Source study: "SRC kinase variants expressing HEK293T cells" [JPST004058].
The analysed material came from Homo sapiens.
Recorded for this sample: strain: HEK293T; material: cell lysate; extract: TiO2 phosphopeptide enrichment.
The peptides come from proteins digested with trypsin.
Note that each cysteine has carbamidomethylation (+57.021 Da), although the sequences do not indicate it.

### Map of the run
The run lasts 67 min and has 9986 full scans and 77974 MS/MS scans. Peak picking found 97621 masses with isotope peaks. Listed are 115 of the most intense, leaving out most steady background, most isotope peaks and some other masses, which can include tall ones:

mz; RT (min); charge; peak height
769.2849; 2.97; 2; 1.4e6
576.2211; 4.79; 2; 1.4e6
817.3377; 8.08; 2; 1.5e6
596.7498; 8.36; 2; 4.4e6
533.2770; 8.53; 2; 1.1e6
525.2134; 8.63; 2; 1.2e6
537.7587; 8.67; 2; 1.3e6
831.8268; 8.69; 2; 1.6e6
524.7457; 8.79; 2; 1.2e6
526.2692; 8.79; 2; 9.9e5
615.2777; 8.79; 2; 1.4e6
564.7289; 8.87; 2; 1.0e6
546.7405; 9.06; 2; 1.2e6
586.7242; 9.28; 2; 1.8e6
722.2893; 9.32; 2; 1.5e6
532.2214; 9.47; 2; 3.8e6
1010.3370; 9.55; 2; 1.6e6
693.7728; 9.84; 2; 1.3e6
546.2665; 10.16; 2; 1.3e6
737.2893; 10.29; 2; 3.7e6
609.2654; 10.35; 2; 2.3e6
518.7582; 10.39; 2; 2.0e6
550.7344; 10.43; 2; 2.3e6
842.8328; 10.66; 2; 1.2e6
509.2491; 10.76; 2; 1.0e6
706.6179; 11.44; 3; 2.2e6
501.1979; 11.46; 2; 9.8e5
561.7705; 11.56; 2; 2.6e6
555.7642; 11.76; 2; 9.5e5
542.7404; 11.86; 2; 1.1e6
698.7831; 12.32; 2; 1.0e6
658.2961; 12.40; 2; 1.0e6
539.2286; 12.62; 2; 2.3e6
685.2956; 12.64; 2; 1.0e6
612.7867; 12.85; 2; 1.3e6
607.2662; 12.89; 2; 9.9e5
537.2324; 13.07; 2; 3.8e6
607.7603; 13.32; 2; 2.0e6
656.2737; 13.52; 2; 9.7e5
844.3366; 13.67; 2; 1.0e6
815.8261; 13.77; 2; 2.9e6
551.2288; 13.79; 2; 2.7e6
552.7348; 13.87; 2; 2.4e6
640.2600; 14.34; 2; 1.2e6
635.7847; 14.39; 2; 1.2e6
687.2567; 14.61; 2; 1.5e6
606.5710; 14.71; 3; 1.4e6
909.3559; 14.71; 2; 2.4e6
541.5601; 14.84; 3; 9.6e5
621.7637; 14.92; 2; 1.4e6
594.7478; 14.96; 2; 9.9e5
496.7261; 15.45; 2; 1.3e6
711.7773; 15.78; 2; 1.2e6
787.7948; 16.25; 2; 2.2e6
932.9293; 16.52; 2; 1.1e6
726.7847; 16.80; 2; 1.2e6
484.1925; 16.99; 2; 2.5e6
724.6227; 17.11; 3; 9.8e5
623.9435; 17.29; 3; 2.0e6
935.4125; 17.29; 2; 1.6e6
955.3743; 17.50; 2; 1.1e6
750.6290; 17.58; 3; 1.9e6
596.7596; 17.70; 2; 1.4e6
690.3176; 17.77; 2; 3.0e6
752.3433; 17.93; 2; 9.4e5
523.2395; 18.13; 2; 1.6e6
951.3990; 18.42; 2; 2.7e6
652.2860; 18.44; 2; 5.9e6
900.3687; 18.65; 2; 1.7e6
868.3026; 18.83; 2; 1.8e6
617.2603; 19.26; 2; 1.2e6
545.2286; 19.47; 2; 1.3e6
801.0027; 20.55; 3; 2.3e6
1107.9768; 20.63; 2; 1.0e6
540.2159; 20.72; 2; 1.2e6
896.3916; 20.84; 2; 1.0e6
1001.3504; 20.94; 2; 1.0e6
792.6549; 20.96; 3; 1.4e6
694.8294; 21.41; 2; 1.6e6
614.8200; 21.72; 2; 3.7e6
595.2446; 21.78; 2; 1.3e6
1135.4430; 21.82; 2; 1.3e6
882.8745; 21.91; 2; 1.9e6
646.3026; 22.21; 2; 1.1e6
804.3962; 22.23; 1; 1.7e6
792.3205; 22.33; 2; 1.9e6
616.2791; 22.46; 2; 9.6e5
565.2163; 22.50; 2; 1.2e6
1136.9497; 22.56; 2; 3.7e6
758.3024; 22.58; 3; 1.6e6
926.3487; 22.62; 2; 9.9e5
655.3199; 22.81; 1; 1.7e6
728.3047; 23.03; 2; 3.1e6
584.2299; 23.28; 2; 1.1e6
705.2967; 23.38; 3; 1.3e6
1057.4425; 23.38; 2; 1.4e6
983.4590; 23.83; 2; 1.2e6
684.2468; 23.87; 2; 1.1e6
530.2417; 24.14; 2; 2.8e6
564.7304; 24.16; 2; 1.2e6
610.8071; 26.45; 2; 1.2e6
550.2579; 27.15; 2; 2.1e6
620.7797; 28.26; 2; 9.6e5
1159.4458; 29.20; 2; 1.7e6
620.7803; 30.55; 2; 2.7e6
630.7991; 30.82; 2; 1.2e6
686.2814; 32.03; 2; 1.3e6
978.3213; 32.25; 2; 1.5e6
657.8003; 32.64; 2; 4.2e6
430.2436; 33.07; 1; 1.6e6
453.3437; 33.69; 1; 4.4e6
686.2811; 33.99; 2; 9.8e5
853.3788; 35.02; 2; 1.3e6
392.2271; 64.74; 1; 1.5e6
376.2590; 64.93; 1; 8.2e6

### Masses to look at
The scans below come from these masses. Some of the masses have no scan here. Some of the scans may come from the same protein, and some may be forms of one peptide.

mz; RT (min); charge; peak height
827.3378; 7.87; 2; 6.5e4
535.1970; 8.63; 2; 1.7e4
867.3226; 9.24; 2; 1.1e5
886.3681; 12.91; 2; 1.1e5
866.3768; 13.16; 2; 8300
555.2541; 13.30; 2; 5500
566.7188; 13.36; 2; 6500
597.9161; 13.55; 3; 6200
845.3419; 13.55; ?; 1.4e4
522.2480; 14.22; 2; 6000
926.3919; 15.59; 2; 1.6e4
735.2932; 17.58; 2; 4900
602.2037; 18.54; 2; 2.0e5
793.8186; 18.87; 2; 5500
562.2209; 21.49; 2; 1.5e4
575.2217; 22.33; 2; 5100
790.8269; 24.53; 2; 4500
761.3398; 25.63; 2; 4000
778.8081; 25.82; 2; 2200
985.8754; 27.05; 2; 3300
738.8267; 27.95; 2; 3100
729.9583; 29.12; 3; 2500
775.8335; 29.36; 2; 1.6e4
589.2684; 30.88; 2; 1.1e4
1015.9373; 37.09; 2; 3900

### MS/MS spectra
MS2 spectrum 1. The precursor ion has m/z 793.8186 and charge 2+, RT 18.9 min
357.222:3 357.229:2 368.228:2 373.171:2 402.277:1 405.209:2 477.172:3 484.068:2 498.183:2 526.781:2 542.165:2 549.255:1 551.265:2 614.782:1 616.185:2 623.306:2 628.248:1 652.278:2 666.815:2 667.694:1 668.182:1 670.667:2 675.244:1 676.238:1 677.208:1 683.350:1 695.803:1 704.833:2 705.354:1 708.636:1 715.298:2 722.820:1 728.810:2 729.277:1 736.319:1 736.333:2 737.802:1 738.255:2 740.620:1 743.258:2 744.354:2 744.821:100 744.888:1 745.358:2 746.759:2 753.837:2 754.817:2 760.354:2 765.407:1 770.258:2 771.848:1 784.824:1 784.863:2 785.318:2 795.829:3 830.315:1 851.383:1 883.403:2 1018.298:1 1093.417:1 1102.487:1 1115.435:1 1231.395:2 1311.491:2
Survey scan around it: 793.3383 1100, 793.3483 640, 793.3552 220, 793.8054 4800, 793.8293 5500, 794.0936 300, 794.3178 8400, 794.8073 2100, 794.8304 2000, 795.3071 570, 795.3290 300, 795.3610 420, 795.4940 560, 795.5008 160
Ion assignments: b11 (1311.491), y11-H3PO4++ (652.278), b4-H3PO4 (368.228), b9-H2O (1093.417), precursor-H3PO4++ (744.821), precursor-H2O++ (784.824), precursor-NH3++ (785.318), int. TAAE (373.171)
Likeliest peptide: KGS[Phospho]ITEY[Phospho]TAAEEK 35%; or KGSIT[Phospho]EY[Phospho]TAAEEK 25%; or KGSITEY[Phospho]T[Phospho]AAEEK 15%; or KGS[Phospho]IT[Phospho]EYTAAEEK 5%
Protein: BCL2/adenovirus E1B 19 kDa protein-interacting protein 2 (BNIP2, Q12982), if the peptide is right

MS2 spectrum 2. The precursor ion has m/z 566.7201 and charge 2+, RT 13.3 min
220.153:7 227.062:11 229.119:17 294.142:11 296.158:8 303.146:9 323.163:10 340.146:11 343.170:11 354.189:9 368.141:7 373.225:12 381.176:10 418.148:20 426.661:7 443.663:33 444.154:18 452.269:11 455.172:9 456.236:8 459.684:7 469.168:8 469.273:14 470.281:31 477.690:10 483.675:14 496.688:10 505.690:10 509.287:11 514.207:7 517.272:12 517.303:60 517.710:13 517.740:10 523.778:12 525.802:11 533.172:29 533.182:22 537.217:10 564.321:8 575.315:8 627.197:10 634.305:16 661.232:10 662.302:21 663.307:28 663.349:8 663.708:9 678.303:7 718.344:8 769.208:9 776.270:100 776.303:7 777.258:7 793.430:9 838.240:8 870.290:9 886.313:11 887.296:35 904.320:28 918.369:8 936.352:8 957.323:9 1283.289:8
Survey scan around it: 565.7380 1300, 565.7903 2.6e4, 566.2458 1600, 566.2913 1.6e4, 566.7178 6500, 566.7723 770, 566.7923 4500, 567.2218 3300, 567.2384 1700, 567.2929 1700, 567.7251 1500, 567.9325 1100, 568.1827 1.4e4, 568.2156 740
Ion assignments: y2 +Y[Phospho]R (418.148), y3 +D (533.172), y4 +Q (661.232), y5 +D (776.270), y6 +Q (904.320), b2 +DL (229.119), y6-H2O (886.313), y6-NH3 (887.296), y6-H2O++ (443.663), y6-NH3++ (444.154), b3-NH3 (340.146), b4-NH3 (455.172), precursor-H3PO4++ (517.740)
Likeliest peptide: DLQDQDY[Phospho]R 99%
Protein: RNA-binding protein 6 (RBM6, P78332)

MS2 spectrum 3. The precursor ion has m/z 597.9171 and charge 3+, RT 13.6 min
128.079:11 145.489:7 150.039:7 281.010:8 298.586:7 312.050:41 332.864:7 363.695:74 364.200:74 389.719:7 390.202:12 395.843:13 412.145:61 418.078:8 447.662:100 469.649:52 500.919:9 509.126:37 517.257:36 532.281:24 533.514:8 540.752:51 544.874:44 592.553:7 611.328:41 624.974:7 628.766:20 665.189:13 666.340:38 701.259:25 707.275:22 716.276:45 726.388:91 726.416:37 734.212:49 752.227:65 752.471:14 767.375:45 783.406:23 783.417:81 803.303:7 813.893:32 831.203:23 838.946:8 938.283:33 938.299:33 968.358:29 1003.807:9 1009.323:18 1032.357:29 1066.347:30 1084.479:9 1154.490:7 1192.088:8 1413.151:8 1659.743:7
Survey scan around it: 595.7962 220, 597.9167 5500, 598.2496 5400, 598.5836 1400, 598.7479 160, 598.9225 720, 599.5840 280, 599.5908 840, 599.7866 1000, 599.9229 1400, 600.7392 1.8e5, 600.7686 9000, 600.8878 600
Ion assignments: y4 (390.202), y6 +AA (532.281), y8 +PP (726.388), y8++ (363.695), y9 +G (783.406), b6 (665.189), b7 +S (752.227), b9 +AD (938.283), b9++ (469.649), b10 +A (1009.323), b11 +G (1066.347), y7-H2O (611.328), b7-H2O (734.212), b11-H3PO4 (968.358)
Likeliest peptide: HS[Phospho]STGDSADAGPPAAGSAR 55%; or HSS[Phospho]TGDSADAGPPAAGSAR 25%; or HSST[Phospho]GDSADAGPPAAGSAR 10%
Protein: Capping protein-inhibiting regulator of actin dynamics (CRACD, Q6ZU35)

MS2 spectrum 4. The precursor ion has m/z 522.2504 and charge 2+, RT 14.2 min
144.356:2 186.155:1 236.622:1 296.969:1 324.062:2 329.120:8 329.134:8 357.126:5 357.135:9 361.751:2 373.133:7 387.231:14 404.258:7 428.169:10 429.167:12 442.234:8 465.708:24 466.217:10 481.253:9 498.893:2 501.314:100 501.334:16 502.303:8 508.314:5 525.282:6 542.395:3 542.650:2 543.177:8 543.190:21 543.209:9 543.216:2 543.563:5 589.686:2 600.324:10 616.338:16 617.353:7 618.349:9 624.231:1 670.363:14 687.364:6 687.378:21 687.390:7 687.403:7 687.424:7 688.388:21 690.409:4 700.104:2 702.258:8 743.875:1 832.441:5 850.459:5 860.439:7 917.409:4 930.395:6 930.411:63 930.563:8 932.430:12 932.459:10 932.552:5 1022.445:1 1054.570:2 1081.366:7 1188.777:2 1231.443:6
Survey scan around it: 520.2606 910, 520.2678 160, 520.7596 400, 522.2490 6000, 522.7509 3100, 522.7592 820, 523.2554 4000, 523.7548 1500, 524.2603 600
Ion assignments: y3 +TKR (404.258), y4 +P (501.314), y5 +D (616.338), y6 +A (687.378), y7 +Y[Phospho] (930.411), y7++ (465.708), b2 +IY[Phospho] (357.126), b4 +AD (543.190), y3-NH3 (387.231), y6-NH3 (670.363), a2 (329.120)
Likeliest peptide: IY[Phospho]ADPTKR 99%
Protein: General transcription factor 3C polypeptide 5 (GTF3C5, Q9Y5Q8)

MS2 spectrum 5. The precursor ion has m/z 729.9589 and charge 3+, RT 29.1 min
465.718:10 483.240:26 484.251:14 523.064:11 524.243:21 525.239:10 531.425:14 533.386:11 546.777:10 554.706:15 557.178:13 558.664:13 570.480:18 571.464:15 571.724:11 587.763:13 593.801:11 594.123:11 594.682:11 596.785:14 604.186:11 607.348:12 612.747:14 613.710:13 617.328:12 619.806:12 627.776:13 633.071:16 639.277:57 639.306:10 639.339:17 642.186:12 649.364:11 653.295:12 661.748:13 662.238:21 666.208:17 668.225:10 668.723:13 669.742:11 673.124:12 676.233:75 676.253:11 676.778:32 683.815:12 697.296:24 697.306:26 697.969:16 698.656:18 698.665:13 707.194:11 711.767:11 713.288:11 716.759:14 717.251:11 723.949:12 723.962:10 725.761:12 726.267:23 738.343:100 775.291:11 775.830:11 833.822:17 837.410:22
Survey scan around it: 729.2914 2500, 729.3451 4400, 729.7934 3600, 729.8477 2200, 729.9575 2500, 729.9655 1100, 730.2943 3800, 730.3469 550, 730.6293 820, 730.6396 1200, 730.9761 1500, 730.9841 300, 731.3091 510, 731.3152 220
Ion assignments: y4 (524.243), y5 +D (639.277), y6 +V (738.343), y7 +V (837.410), y8++ +Q (483.240), b11++ (676.233), b12++ +V (725.761), b13++ +V (775.291), y12-H3PO4++ (697.306), b12-H3PO4++ (676.778), b12-H2O++ (716.759), b12-NH3++ (717.251), precursor-H3PO4+++ (697.296), precursor-H2O+++ (723.949)
Likeliest peptide: QTRS[Phospho]SGS[Phospho]ETEQVVDFSDR 15%; or QTRSS[Phospho]GS[Phospho]ETEQVVDFSDR 15%; or QTRS[Phospho]S[Phospho]GSETEQVVDFSDR 10%; or QTRS[Phospho]SGSET[Phospho]EQVVDFSDR 10%
Protein: Histone acetyltransferase KAT7 (KAT7, O95251), if the peptide is right

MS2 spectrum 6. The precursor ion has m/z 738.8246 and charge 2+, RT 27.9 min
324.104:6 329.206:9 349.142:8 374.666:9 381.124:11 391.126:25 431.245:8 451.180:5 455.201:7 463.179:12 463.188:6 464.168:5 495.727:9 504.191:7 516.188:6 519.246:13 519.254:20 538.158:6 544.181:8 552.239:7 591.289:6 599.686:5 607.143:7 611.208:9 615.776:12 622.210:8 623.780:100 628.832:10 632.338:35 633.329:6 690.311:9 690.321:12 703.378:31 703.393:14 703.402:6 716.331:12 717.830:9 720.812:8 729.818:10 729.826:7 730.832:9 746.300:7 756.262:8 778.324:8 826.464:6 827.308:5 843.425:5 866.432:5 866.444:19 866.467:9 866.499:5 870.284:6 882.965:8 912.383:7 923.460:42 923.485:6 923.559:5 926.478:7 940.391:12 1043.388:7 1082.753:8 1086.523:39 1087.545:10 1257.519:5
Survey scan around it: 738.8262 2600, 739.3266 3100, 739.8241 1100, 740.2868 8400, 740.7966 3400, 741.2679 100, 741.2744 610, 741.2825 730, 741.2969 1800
Ion assignments: y5 (519.254), y6 +L (632.338), y7 +A (703.378), y8 +Y (866.432), y9 +G (923.460), y10 +Y (1086.523), y11++ +C (623.780), b3 +TEC (391.126), b5 +YG (611.208), b6-H2O (756.262), b7-H2O (827.308), b8-H2O (940.391), precursor-H2O++ (729.818), int. CY (324.104), int. CYG (381.124)
Likeliest peptide: TECYGYALGDATR 99%
Protein: Serine/threonine-protein phosphatase 5 (PPP5C, P53041)

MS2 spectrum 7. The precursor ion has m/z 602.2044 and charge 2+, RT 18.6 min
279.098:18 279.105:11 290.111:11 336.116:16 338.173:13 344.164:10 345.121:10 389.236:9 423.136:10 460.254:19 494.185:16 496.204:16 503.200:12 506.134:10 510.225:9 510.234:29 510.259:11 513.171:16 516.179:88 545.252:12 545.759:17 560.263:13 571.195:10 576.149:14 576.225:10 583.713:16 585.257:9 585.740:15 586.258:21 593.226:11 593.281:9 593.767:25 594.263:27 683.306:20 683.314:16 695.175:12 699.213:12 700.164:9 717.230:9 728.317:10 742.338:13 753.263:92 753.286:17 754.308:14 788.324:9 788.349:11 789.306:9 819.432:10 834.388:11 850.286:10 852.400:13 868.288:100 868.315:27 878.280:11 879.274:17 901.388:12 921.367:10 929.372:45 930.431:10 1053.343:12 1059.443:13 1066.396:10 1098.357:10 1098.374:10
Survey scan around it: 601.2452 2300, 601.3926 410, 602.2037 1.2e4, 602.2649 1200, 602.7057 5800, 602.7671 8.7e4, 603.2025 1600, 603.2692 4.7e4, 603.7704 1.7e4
Ion assignments: y4 (510.234), y5 +Y[Phospho] (753.263), y6 +D (868.288), y7++ +Y (516.179), b3 +DGY (336.116), y6-H2O (850.286)
Likeliest peptide: DGYDY[Phospho]DGYR 95%
Protein: Serine/arginine-rich splicing factor 1 (SRSF1, Q07955)

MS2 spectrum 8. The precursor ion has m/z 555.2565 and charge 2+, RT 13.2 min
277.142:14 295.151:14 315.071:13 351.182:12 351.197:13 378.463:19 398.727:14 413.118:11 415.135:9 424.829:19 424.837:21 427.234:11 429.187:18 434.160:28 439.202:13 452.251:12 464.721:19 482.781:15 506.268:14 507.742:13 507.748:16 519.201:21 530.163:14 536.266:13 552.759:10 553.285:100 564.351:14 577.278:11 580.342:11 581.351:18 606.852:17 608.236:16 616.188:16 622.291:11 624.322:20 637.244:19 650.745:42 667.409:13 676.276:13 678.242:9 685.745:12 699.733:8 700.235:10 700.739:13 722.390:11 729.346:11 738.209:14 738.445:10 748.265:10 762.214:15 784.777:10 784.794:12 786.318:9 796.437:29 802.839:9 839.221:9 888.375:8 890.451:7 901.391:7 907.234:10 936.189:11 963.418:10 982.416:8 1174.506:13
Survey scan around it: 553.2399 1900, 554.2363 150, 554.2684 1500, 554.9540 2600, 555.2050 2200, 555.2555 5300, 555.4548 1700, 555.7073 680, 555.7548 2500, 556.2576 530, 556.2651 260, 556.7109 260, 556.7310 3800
Ion assignments: y3 +FGK (351.197), y4 +T (452.251), y5 +K (580.342), b2 +AY[Phospho] (315.071), b5 +GAS (530.163), b8-H2O (888.375), precursor-H3PO4++ (506.268)
Likeliest peptide: AY[Phospho]GASKTFGK 90%
Protein: Replication protein A 70 kDa DNA-binding subunit (RPA1, P27694)

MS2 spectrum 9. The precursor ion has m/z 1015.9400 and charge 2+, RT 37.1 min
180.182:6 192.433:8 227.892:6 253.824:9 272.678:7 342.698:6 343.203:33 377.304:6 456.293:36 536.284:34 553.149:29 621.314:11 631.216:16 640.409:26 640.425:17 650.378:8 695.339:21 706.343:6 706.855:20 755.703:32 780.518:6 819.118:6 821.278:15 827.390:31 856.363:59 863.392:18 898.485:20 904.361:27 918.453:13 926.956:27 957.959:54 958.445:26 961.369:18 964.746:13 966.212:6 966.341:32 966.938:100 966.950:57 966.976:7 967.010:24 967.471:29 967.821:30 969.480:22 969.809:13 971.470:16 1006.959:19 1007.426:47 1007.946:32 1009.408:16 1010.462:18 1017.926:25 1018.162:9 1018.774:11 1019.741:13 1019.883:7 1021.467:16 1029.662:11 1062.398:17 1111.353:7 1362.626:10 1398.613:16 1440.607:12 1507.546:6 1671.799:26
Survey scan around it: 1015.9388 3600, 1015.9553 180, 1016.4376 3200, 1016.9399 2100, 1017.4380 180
Ion assignments: y8 (904.361), y9 +G (961.369), y10 +T (1062.398), b8 (856.363), y9-H3PO4 (863.392), b14-H3PO4 (1398.613), precursor-H3PO4++ (966.950), precursor-NH3++ (1007.426)
Likeliest peptide: HGS[Phospho]GPNIILTGDSS[Phospho]PGFSK 45%; or HGS[Phospho]GPNIILTGDS[Phospho]SPGFSK 20%; or HGS[Phospho]GPNIILTGDSSPGFS[Phospho]K 20%
Protein: CREB-regulated transcription coactivator 2 (CRTC2, Q53ET0)

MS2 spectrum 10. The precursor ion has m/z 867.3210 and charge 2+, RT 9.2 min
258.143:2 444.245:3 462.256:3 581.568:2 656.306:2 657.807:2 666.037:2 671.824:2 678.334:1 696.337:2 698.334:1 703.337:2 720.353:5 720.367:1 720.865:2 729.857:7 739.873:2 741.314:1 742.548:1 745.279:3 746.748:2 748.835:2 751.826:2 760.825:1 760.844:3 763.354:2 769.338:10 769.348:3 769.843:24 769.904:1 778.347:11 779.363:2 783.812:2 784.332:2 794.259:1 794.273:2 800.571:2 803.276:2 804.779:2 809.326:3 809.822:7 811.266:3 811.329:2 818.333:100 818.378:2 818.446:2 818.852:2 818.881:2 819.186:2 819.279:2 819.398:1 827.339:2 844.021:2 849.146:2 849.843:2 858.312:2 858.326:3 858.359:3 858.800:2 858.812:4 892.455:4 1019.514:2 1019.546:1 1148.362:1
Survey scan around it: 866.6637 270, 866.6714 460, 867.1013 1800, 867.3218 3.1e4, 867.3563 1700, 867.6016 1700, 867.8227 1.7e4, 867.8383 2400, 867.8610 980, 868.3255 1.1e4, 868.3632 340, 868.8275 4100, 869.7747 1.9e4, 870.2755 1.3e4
Ion assignments: y4 (462.256), y6 +TD (678.334), y9 +QGR (1019.514), y13++ (783.812), b13++ (794.259), y2-H2O (258.143), y4-H2O (444.245), b13-H3PO4++ (745.279), precursor-H3PO4++ (818.333), precursor-H2O++ (858.312), precursor-NH3++ (858.800)
Likeliest peptide: S[Phospho]RS[Phospho]GS[Phospho]QGRTDSVEK 50%
Protein: Pre-mRNA-splicing factor 38B (PRPF38B, Q5VTL8), if the peptide is right

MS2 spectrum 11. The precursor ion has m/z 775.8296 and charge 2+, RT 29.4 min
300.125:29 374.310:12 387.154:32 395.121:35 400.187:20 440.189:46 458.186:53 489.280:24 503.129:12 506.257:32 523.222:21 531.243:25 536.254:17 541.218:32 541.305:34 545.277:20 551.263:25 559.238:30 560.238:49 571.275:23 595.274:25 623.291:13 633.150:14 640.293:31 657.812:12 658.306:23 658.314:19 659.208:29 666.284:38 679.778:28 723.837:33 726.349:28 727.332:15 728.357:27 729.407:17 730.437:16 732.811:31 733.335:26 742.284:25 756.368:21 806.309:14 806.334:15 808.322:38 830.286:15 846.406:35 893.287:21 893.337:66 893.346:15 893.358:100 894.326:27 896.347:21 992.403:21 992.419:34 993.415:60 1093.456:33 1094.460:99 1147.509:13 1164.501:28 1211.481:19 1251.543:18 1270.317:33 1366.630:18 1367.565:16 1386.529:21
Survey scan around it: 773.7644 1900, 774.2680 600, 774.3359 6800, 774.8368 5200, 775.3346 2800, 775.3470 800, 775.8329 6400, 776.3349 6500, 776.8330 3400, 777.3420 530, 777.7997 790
Ion assignments: y4 (506.257), y6 +GY[Phospho] (806.309), y7 +S (893.346), y8 +V (992.419), y9 +T (1093.456), y10 +A (1164.501), y11 +S (1251.543), b3 +SPD (300.125), b4 +S (387.154), b5 +A (458.186), b6 +T (559.238), b7 +V (658.306), b6-H2O (541.218), b7-H2O (640.293), b8-H2O (727.332), b13-H2O (1386.529), a6 (531.243), int. PDSATV (571.275)
Likeliest peptide: SPDSATVSGY[Phospho]DIMK 98%
Protein: Myosin phosphatase Rho-interacting protein (MPRIP, Q6WCQ1)

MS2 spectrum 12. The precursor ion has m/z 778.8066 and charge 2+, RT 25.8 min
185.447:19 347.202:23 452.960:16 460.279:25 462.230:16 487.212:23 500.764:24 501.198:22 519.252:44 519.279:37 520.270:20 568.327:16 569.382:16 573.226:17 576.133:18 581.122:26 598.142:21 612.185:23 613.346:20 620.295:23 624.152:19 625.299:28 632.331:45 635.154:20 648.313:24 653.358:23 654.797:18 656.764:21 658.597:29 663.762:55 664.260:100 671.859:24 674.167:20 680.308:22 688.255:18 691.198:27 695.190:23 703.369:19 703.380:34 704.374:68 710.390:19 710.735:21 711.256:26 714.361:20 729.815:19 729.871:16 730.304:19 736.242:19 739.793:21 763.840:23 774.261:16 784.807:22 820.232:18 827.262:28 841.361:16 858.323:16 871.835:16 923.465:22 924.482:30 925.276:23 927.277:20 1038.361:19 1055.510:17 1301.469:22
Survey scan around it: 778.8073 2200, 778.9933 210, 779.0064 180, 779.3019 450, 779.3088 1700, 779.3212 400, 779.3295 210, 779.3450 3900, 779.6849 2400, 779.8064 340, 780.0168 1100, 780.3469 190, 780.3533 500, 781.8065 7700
Compared with scan 6, the neutral mass is about 79.96 Da heavier. The peaks in common include that scan's y5, y6, y7 and y9. Moved by the same mass, divided by the ion's charge: scan 6's y11++ to 663.762.
Ion assignments: y3 +ATR (347.202), y4 +D (462.230), y5 +G (519.252), y6 +L (632.331), y7 +A (703.369), y9 +GY (923.465), y11++ +CY[Phospho] (663.762), b7 (925.276), b8 +L (1038.361), precursor-H3PO4++ (729.815)
Likeliest peptide: TECY[Phospho]GYALGDATR 98%
Protein: Serine/threonine-protein phosphatase 5 (PPP5C, P53041)

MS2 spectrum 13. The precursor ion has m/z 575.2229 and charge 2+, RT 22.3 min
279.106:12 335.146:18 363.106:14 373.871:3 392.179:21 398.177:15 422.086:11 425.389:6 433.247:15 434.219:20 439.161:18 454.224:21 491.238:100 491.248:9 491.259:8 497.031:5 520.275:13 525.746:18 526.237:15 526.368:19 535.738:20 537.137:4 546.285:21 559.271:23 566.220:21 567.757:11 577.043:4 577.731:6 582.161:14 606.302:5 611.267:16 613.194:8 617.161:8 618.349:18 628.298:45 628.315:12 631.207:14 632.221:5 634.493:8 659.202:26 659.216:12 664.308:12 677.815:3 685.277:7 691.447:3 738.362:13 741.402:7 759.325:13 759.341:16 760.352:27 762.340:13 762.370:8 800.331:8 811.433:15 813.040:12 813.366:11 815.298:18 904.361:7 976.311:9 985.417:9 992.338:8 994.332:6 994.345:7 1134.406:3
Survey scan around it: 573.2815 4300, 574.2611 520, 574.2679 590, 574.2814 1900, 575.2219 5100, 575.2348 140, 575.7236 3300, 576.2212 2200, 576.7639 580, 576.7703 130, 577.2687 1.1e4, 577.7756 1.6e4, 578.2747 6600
Ion assignments: y2 +CR (335.146), y3 +V (434.219), y4 +G (491.238), y5 +H (628.298), y6 +M (759.341), b4 (659.202), b6 +GV (815.298), y5-NH3 (611.267), a2 (363.106), a4 (631.207), precursor-H3PO4++ (526.237), precursor-H2O++ (566.220)
Likeliest peptide: Y[Phospho]FMHGVCR 99%
Protein: E3 ubiquitin-protein ligase makorin-2 (MKRN2, Q9H000)

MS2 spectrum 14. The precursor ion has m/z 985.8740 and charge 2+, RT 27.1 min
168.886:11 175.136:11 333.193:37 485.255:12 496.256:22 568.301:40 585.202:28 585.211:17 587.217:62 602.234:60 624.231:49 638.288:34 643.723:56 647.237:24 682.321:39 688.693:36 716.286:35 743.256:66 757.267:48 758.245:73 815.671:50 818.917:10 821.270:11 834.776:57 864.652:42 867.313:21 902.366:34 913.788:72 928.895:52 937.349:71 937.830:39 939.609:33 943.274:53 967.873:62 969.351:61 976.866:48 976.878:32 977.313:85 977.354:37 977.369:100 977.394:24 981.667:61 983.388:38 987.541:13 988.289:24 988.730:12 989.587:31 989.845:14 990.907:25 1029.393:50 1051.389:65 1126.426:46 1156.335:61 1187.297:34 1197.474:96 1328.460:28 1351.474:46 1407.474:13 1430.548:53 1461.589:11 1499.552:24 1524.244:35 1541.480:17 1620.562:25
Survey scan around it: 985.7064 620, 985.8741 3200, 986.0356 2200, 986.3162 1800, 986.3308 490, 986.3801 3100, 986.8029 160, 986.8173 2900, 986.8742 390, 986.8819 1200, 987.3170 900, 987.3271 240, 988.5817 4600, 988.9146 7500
Ion assignments: y2 +WK (333.193), y3 +Y (496.256), y5 +DA (682.321), y10 (1197.474), b6 (602.234), b10 (902.366), y8-H2O (1051.389), y12-H2O (1351.474), b6-NH3 (585.211), b8-NH3 (757.267), b12-NH3 (1029.393), b16-H2O (1620.562), precursor-H2O++ (976.866), precursor-NH3++ (977.369)
Likeliest peptide: QTGGEEGDGASGY[Phospho]DAYWK 80%; or QTGGEEGDGAS[Phospho]GYDAYWK 10%
Protein: Zinc finger protein 330 (ZNF330, Q9Y3S2)

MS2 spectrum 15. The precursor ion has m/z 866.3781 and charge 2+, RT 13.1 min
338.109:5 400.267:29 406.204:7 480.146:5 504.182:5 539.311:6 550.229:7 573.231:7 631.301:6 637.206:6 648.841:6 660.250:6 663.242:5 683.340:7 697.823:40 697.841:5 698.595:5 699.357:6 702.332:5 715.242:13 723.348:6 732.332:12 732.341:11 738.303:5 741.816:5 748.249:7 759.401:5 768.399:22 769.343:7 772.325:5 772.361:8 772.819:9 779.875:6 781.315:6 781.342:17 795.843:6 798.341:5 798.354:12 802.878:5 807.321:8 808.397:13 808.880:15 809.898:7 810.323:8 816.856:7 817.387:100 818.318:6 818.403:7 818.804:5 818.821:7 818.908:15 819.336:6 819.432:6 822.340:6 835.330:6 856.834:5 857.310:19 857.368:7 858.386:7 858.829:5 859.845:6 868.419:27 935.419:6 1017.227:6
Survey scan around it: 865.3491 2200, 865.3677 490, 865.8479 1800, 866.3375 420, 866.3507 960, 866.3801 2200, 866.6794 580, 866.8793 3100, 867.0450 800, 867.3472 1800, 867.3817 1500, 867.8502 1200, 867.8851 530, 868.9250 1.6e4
Ion assignments: y3 +PKR (400.267), y7 (798.354), y13++ (697.823), y14++ +S[Phospho] (781.315), y15++ +A (816.856), b3 +VAS[Phospho] (338.109), b8 (835.330), y4-NH3 (550.229), y13-H3PO4++ (648.841), y14-H3PO4++ (732.332), y14-H2O++ (772.325), y14-NH3++ (772.819), b5-H2O (504.182), b8-NH3 (818.318), precursor-H3PO4++ (817.387), precursor-H2O++ (857.368), int. S[Phospho]PSQ (480.146)
Likeliest peptide: VAS[Phospho]PSQGQVGSSS[Phospho]PKR 70%; or VAS[Phospho]PSQGQVGS[Phospho]SSPKR 10%; or VAS[Phospho]PSQGQVGSS[Phospho]SPKR 10%
Protein: Plakophilin-4 (PKP4, Q99569)

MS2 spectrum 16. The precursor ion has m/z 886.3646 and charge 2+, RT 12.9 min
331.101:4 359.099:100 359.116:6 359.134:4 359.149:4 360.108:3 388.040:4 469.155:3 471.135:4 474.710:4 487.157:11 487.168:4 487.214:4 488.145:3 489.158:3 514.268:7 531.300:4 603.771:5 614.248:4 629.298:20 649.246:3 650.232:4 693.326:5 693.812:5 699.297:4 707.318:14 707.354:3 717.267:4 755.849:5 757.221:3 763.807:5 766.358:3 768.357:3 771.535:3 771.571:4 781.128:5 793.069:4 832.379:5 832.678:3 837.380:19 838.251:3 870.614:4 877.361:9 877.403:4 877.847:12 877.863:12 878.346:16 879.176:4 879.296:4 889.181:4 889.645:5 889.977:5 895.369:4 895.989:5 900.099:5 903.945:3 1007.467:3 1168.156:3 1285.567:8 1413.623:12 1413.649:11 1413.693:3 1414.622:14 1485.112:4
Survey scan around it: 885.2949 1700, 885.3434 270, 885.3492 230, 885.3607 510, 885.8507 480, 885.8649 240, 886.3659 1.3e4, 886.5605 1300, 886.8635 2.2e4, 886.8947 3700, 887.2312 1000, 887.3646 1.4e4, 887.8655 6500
Ion assignments: none
Likeliest peptide: unknown

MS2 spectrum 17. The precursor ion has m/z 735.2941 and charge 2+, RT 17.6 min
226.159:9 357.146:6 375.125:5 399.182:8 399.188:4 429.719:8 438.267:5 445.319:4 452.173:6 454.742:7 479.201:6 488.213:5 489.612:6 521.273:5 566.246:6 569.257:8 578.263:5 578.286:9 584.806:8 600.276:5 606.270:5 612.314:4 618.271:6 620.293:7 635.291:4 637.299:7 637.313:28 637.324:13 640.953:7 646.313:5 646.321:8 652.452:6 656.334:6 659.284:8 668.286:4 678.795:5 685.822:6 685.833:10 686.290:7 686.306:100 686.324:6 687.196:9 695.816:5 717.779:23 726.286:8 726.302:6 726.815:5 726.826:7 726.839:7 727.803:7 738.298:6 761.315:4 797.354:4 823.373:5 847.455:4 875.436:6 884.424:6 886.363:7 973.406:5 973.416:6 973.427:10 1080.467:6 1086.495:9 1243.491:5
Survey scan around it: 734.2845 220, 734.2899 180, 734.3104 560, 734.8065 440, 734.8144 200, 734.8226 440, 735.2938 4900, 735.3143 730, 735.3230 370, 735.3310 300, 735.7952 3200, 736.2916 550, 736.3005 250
Ion assignments: y4 (445.319), y5 +S[Phospho] (612.314), y8 +SNC (973.416), y9 +L (1086.495), y8-H3PO4 (875.436), y10-H3PO4++ (578.263), b4-H3PO4 (399.188), precursor-H3PO4++ (686.306), precursor-H2O++ (726.286)
Likeliest peptide: SES[Phospho]LSNCS[Phospho]IGKK 60%; or S[Phospho]ESLSNCS[Phospho]IGKK 20%
Protein: Ankyrin repeat and SAM domain-containing protein 1A (ANKS1A, Q92625), if the peptide is right

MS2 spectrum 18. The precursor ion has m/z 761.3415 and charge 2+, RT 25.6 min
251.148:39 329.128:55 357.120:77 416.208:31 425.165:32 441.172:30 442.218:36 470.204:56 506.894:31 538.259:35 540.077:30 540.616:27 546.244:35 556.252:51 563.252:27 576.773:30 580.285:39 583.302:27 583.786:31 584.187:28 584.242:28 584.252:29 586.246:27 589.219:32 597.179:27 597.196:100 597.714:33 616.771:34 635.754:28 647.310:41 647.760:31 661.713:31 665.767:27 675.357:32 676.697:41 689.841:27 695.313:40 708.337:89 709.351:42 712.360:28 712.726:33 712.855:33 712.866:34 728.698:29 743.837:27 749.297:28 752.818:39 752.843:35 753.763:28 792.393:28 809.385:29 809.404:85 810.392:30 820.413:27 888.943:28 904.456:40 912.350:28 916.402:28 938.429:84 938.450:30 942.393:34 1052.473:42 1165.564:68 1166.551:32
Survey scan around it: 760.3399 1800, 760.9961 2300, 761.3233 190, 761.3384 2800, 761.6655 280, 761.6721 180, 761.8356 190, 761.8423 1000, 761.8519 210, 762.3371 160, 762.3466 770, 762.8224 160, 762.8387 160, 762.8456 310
Ion assignments: y4 (580.285), y5 +Q (708.337), y6 +T (809.385), y7 +E (938.429), y8 +N (1052.473), y9 +L (1165.564), b2 +IY[Phospho] (357.120), b3 +L (470.204), b4 +N (584.252), b7 +ETQ (942.393), y4-NH3 (563.252), a2 (329.128), a4 (556.252), precursor-H3PO4++ (712.360), precursor-NH3++ (752.818), precursor-H3PO4++ M+1 (712.855), precursor-H3PO4++ M+1 (712.866), y6 M+1 (810.392)
Likeliest peptide: IY[Phospho]LNETQNYQR 99%
Protein: Zinc finger protein 235 (ZNF235, Q14590)

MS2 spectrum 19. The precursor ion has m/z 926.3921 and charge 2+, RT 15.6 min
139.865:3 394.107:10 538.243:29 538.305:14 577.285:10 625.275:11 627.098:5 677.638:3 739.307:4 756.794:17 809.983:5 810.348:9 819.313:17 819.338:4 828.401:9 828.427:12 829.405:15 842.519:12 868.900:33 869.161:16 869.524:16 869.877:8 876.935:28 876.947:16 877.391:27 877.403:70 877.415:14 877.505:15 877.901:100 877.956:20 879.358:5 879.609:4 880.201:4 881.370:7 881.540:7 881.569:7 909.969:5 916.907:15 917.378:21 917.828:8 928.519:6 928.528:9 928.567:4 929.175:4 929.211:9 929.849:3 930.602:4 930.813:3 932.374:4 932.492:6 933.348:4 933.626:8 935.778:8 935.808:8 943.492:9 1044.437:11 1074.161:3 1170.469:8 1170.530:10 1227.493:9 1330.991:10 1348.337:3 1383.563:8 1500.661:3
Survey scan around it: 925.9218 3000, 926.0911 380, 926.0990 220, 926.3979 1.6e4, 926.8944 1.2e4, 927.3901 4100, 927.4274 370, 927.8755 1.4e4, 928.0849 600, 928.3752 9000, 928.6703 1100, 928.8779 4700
Ion assignments: y4 (538.243), y5 +S (625.275), y10 (1170.469), b7 (810.348), b11 (1227.493), b8-H2O (879.358), b13-H3PO4 (1383.563), precursor-H3PO4++ (877.391), precursor-H2O++ (917.378)
Likeliest peptide: S[Phospho]SARLSQSSQDSS[Phospho]PVR 35%; or SS[Phospho]ARLSQSSQDSS[Phospho]PVR 25%; or SSARLS[Phospho]QSSQDSS[Phospho]PVR 10%; or S[Phospho]SARLSQSSQDS[Phospho]SPVR 10%
Protein: Histone acetyltransferase KAT7 (KAT7, O95251), if the peptide is right

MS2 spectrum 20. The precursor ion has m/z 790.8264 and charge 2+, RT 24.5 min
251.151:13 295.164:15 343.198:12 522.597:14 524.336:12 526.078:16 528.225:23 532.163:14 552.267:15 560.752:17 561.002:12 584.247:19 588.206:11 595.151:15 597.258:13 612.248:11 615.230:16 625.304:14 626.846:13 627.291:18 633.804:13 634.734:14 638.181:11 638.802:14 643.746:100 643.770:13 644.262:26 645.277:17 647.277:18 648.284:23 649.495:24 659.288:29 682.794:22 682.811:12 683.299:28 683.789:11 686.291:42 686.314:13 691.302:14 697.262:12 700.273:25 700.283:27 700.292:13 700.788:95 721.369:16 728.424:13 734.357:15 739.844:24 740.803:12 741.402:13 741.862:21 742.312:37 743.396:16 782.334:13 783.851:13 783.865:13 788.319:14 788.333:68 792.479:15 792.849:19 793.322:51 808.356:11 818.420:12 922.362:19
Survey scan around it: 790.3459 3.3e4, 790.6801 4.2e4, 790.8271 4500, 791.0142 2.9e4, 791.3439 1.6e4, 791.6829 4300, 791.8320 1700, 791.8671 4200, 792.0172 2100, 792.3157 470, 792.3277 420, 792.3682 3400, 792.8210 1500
Ion assignments: y2 +IY (295.164), y6 (793.322), y7 +E (922.362), b5 (659.288), b6 +E (788.333), b9++ +PTY[Phospho] (615.230), b10++ +G (643.746), b11++ +I (700.292), y11-NH3++ (700.788), b10-H2O++ (634.734)
Likeliest peptide: YRDSHEPTY[Phospho]GIY 90%
Protein: Large ribosomal subunit protein mL38 (MRPL38, Q96DV4)

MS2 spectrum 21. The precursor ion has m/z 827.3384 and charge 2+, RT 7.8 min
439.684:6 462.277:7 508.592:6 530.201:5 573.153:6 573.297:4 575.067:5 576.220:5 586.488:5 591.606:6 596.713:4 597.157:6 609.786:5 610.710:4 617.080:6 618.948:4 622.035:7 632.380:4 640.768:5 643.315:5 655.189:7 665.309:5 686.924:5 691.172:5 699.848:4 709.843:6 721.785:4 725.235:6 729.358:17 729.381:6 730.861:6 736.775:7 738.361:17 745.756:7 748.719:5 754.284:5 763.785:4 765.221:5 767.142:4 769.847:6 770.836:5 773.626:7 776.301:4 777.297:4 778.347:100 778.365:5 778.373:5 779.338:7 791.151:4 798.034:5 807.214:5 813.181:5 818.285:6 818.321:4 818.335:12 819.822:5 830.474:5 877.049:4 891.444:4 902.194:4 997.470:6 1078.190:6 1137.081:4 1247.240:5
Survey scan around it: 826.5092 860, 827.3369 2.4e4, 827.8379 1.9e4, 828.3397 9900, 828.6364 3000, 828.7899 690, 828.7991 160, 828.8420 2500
Ion assignments: y8 (891.444), b10++ (596.713), b13++ +SVE (754.284), b8-H3PO4++ (439.684), b9-H2O++ (530.201), b12-H3PO4++ (640.768), b13-NH3++ (745.756), precursor-H3PO4++ (778.347), precursor-H2O++ (818.335)
Likeliest peptide: S[Phospho]RSGS[Phospho]QGRTDSVEK 25%; or S[Phospho]RS[Phospho]GSQGRTDSVEK 20%; or SRS[Phospho]GS[Phospho]QGRTDSVEK 10%; or S[Phospho]RSGSQGRTDS[Phospho]VEK 10%
Protein: Pre-mRNA-splicing factor 38B (PRPF38B, Q5VTL8), if the peptide is right

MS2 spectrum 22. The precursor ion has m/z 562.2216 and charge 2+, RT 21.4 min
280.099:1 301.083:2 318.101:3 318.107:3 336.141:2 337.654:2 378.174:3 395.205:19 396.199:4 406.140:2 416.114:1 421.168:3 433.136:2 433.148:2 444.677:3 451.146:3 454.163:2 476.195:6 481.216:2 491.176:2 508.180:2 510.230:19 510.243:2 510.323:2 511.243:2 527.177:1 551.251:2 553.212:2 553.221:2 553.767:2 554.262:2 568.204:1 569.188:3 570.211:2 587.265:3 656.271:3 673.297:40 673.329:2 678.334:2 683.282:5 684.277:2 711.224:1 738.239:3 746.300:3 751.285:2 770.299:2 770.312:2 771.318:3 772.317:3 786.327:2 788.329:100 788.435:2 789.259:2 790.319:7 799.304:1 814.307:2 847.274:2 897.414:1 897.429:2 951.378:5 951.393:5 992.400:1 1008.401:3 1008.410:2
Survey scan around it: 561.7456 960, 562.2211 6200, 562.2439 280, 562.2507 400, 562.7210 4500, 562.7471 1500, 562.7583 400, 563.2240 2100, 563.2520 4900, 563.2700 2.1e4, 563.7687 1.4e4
Against scan 7, this peptide measures about 79.97 Da lighter. The peaks in common include scan 7's y4. Shifted by that mass, divided by the ion's charge: that scan's y5 to 673.297, y6 to 788.329, y7++ to 476.195.
Ion assignments: y3 +GYR (395.205), y4 +D (510.230), y5 +Y (673.297), y6 +D (788.329), y7 +Y (951.378), y7++ (476.195), y8 +G (1008.410), b4 (451.146), y3-NH3 (378.174), y5-NH3 (656.271), y6-H2O (770.312), b3-H2O (318.107), b4-H2O (433.136), b6-H2O (711.224), precursor-H2O++ (553.212)
Likeliest peptide: DGYDYDGYR 99%
Protein: Serine/arginine-rich splicing factor 1 (SRSF1, Q07955)

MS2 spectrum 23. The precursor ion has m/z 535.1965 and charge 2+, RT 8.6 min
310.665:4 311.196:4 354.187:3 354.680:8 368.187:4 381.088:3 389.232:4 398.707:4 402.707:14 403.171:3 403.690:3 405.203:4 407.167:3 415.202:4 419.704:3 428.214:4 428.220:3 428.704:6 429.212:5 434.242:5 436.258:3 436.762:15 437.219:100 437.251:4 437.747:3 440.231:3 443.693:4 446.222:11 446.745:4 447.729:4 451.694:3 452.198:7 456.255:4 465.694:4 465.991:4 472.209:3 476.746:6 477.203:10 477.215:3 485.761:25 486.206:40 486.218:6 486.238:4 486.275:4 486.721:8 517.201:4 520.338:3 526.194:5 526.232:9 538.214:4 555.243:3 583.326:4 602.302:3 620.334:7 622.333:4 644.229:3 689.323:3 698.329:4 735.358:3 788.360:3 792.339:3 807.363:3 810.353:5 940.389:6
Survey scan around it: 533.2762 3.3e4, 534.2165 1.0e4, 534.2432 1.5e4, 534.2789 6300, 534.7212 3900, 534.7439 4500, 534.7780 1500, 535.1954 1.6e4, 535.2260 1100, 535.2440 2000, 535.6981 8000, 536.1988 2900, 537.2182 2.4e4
Ion assignments: y4 (555.243), y6++ +SY (403.171), y7++ +P (451.694), y4-NH3 (538.214), y5-H3PO4 (620.334), y5-H3PO4++ (310.665), y6-H3PO4++ (354.187), y7-H3PO4++ (402.707), precursor-H3PO4++ (486.206), precursor-H2O++ (526.194)
Likeliest peptide: S[Phospho]PSYGRS[Phospho]R 95%
Protein: Serine/arginine-rich splicing factor 1 (SRSF1, Q07955)

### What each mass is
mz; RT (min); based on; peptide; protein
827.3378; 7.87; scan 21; S[Phospho]RSGS[Phospho]QGRTDSVEK (only a guess); PRPF38B, if the peptide is right
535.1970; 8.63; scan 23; S[Phospho]PSYGRS[Phospho]R; SRSF1
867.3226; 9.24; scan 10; S[Phospho]RS[Phospho]GS[Phospho]QGRTDSVEK (uncertain); PRPF38B, if the peptide is right
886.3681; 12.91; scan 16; unknown; -
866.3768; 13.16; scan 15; VAS[Phospho]PSQGQVGSSS[Phospho]PKR (site uncertain); PKP4
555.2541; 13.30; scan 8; AY[Phospho]GASKTFGK; RPA1
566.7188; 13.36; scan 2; DLQDQDY[Phospho]R; RBM6
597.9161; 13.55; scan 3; HS[Phospho]STGDSADAGPPAAGSAR (site uncertain); CRACD
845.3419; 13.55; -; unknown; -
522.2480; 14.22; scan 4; IY[Phospho]ADPTKR; GTF3C5
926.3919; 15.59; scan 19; S[Phospho]SARLSQSSQDSS[Phospho]PVR (only a guess); KAT7, if the peptide is right
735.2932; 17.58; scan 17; SES[Phospho]LSNCS[Phospho]IGKK (uncertain); ANKS1A, if the peptide is right
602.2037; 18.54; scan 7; DGYDY[Phospho]DGYR; SRSF1
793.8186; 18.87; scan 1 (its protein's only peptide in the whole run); KGS[Phospho]ITEY[Phospho]TAAEEK (only a guess); BNIP2, if the peptide is right (rests on one peptide)
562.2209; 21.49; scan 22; DGYDYDGYR; SRSF1
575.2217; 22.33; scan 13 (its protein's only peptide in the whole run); Y[Phospho]FMHGVCR; MKRN2 (rests on one peptide)
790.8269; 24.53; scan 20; YRDSHEPTY[Phospho]GIY; MRPL38
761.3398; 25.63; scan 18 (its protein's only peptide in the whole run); IY[Phospho]LNETQNYQR; ZNF235 (rests on one peptide)
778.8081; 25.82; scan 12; TECY[Phospho]GYALGDATR; PPP5C
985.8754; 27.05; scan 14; QTGGEEGDGASGY[Phospho]DAYWK (site uncertain); ZNF330
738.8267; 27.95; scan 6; TECYGYALGDATR; PPP5C
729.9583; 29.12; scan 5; QTRS[Phospho]SGS[Phospho]ETEQVVDFSDR (only a guess); KAT7, if the peptide is right
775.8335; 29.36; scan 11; SPDSATVSGY[Phospho]DIMK; MPRIP
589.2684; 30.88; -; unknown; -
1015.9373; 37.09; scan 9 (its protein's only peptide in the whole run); HGS[Phospho]GPNIILTGDSS[Phospho]PGFSK (site uncertain); CRTC2 (rests on one peptide)

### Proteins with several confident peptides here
- Scans 7, 22 and 23: 2 peptides of Serine/arginine-rich splicing factor 1 (SRSF1, Q07955). These scans cover residues 75-83 and 199-206 of its 248 residues.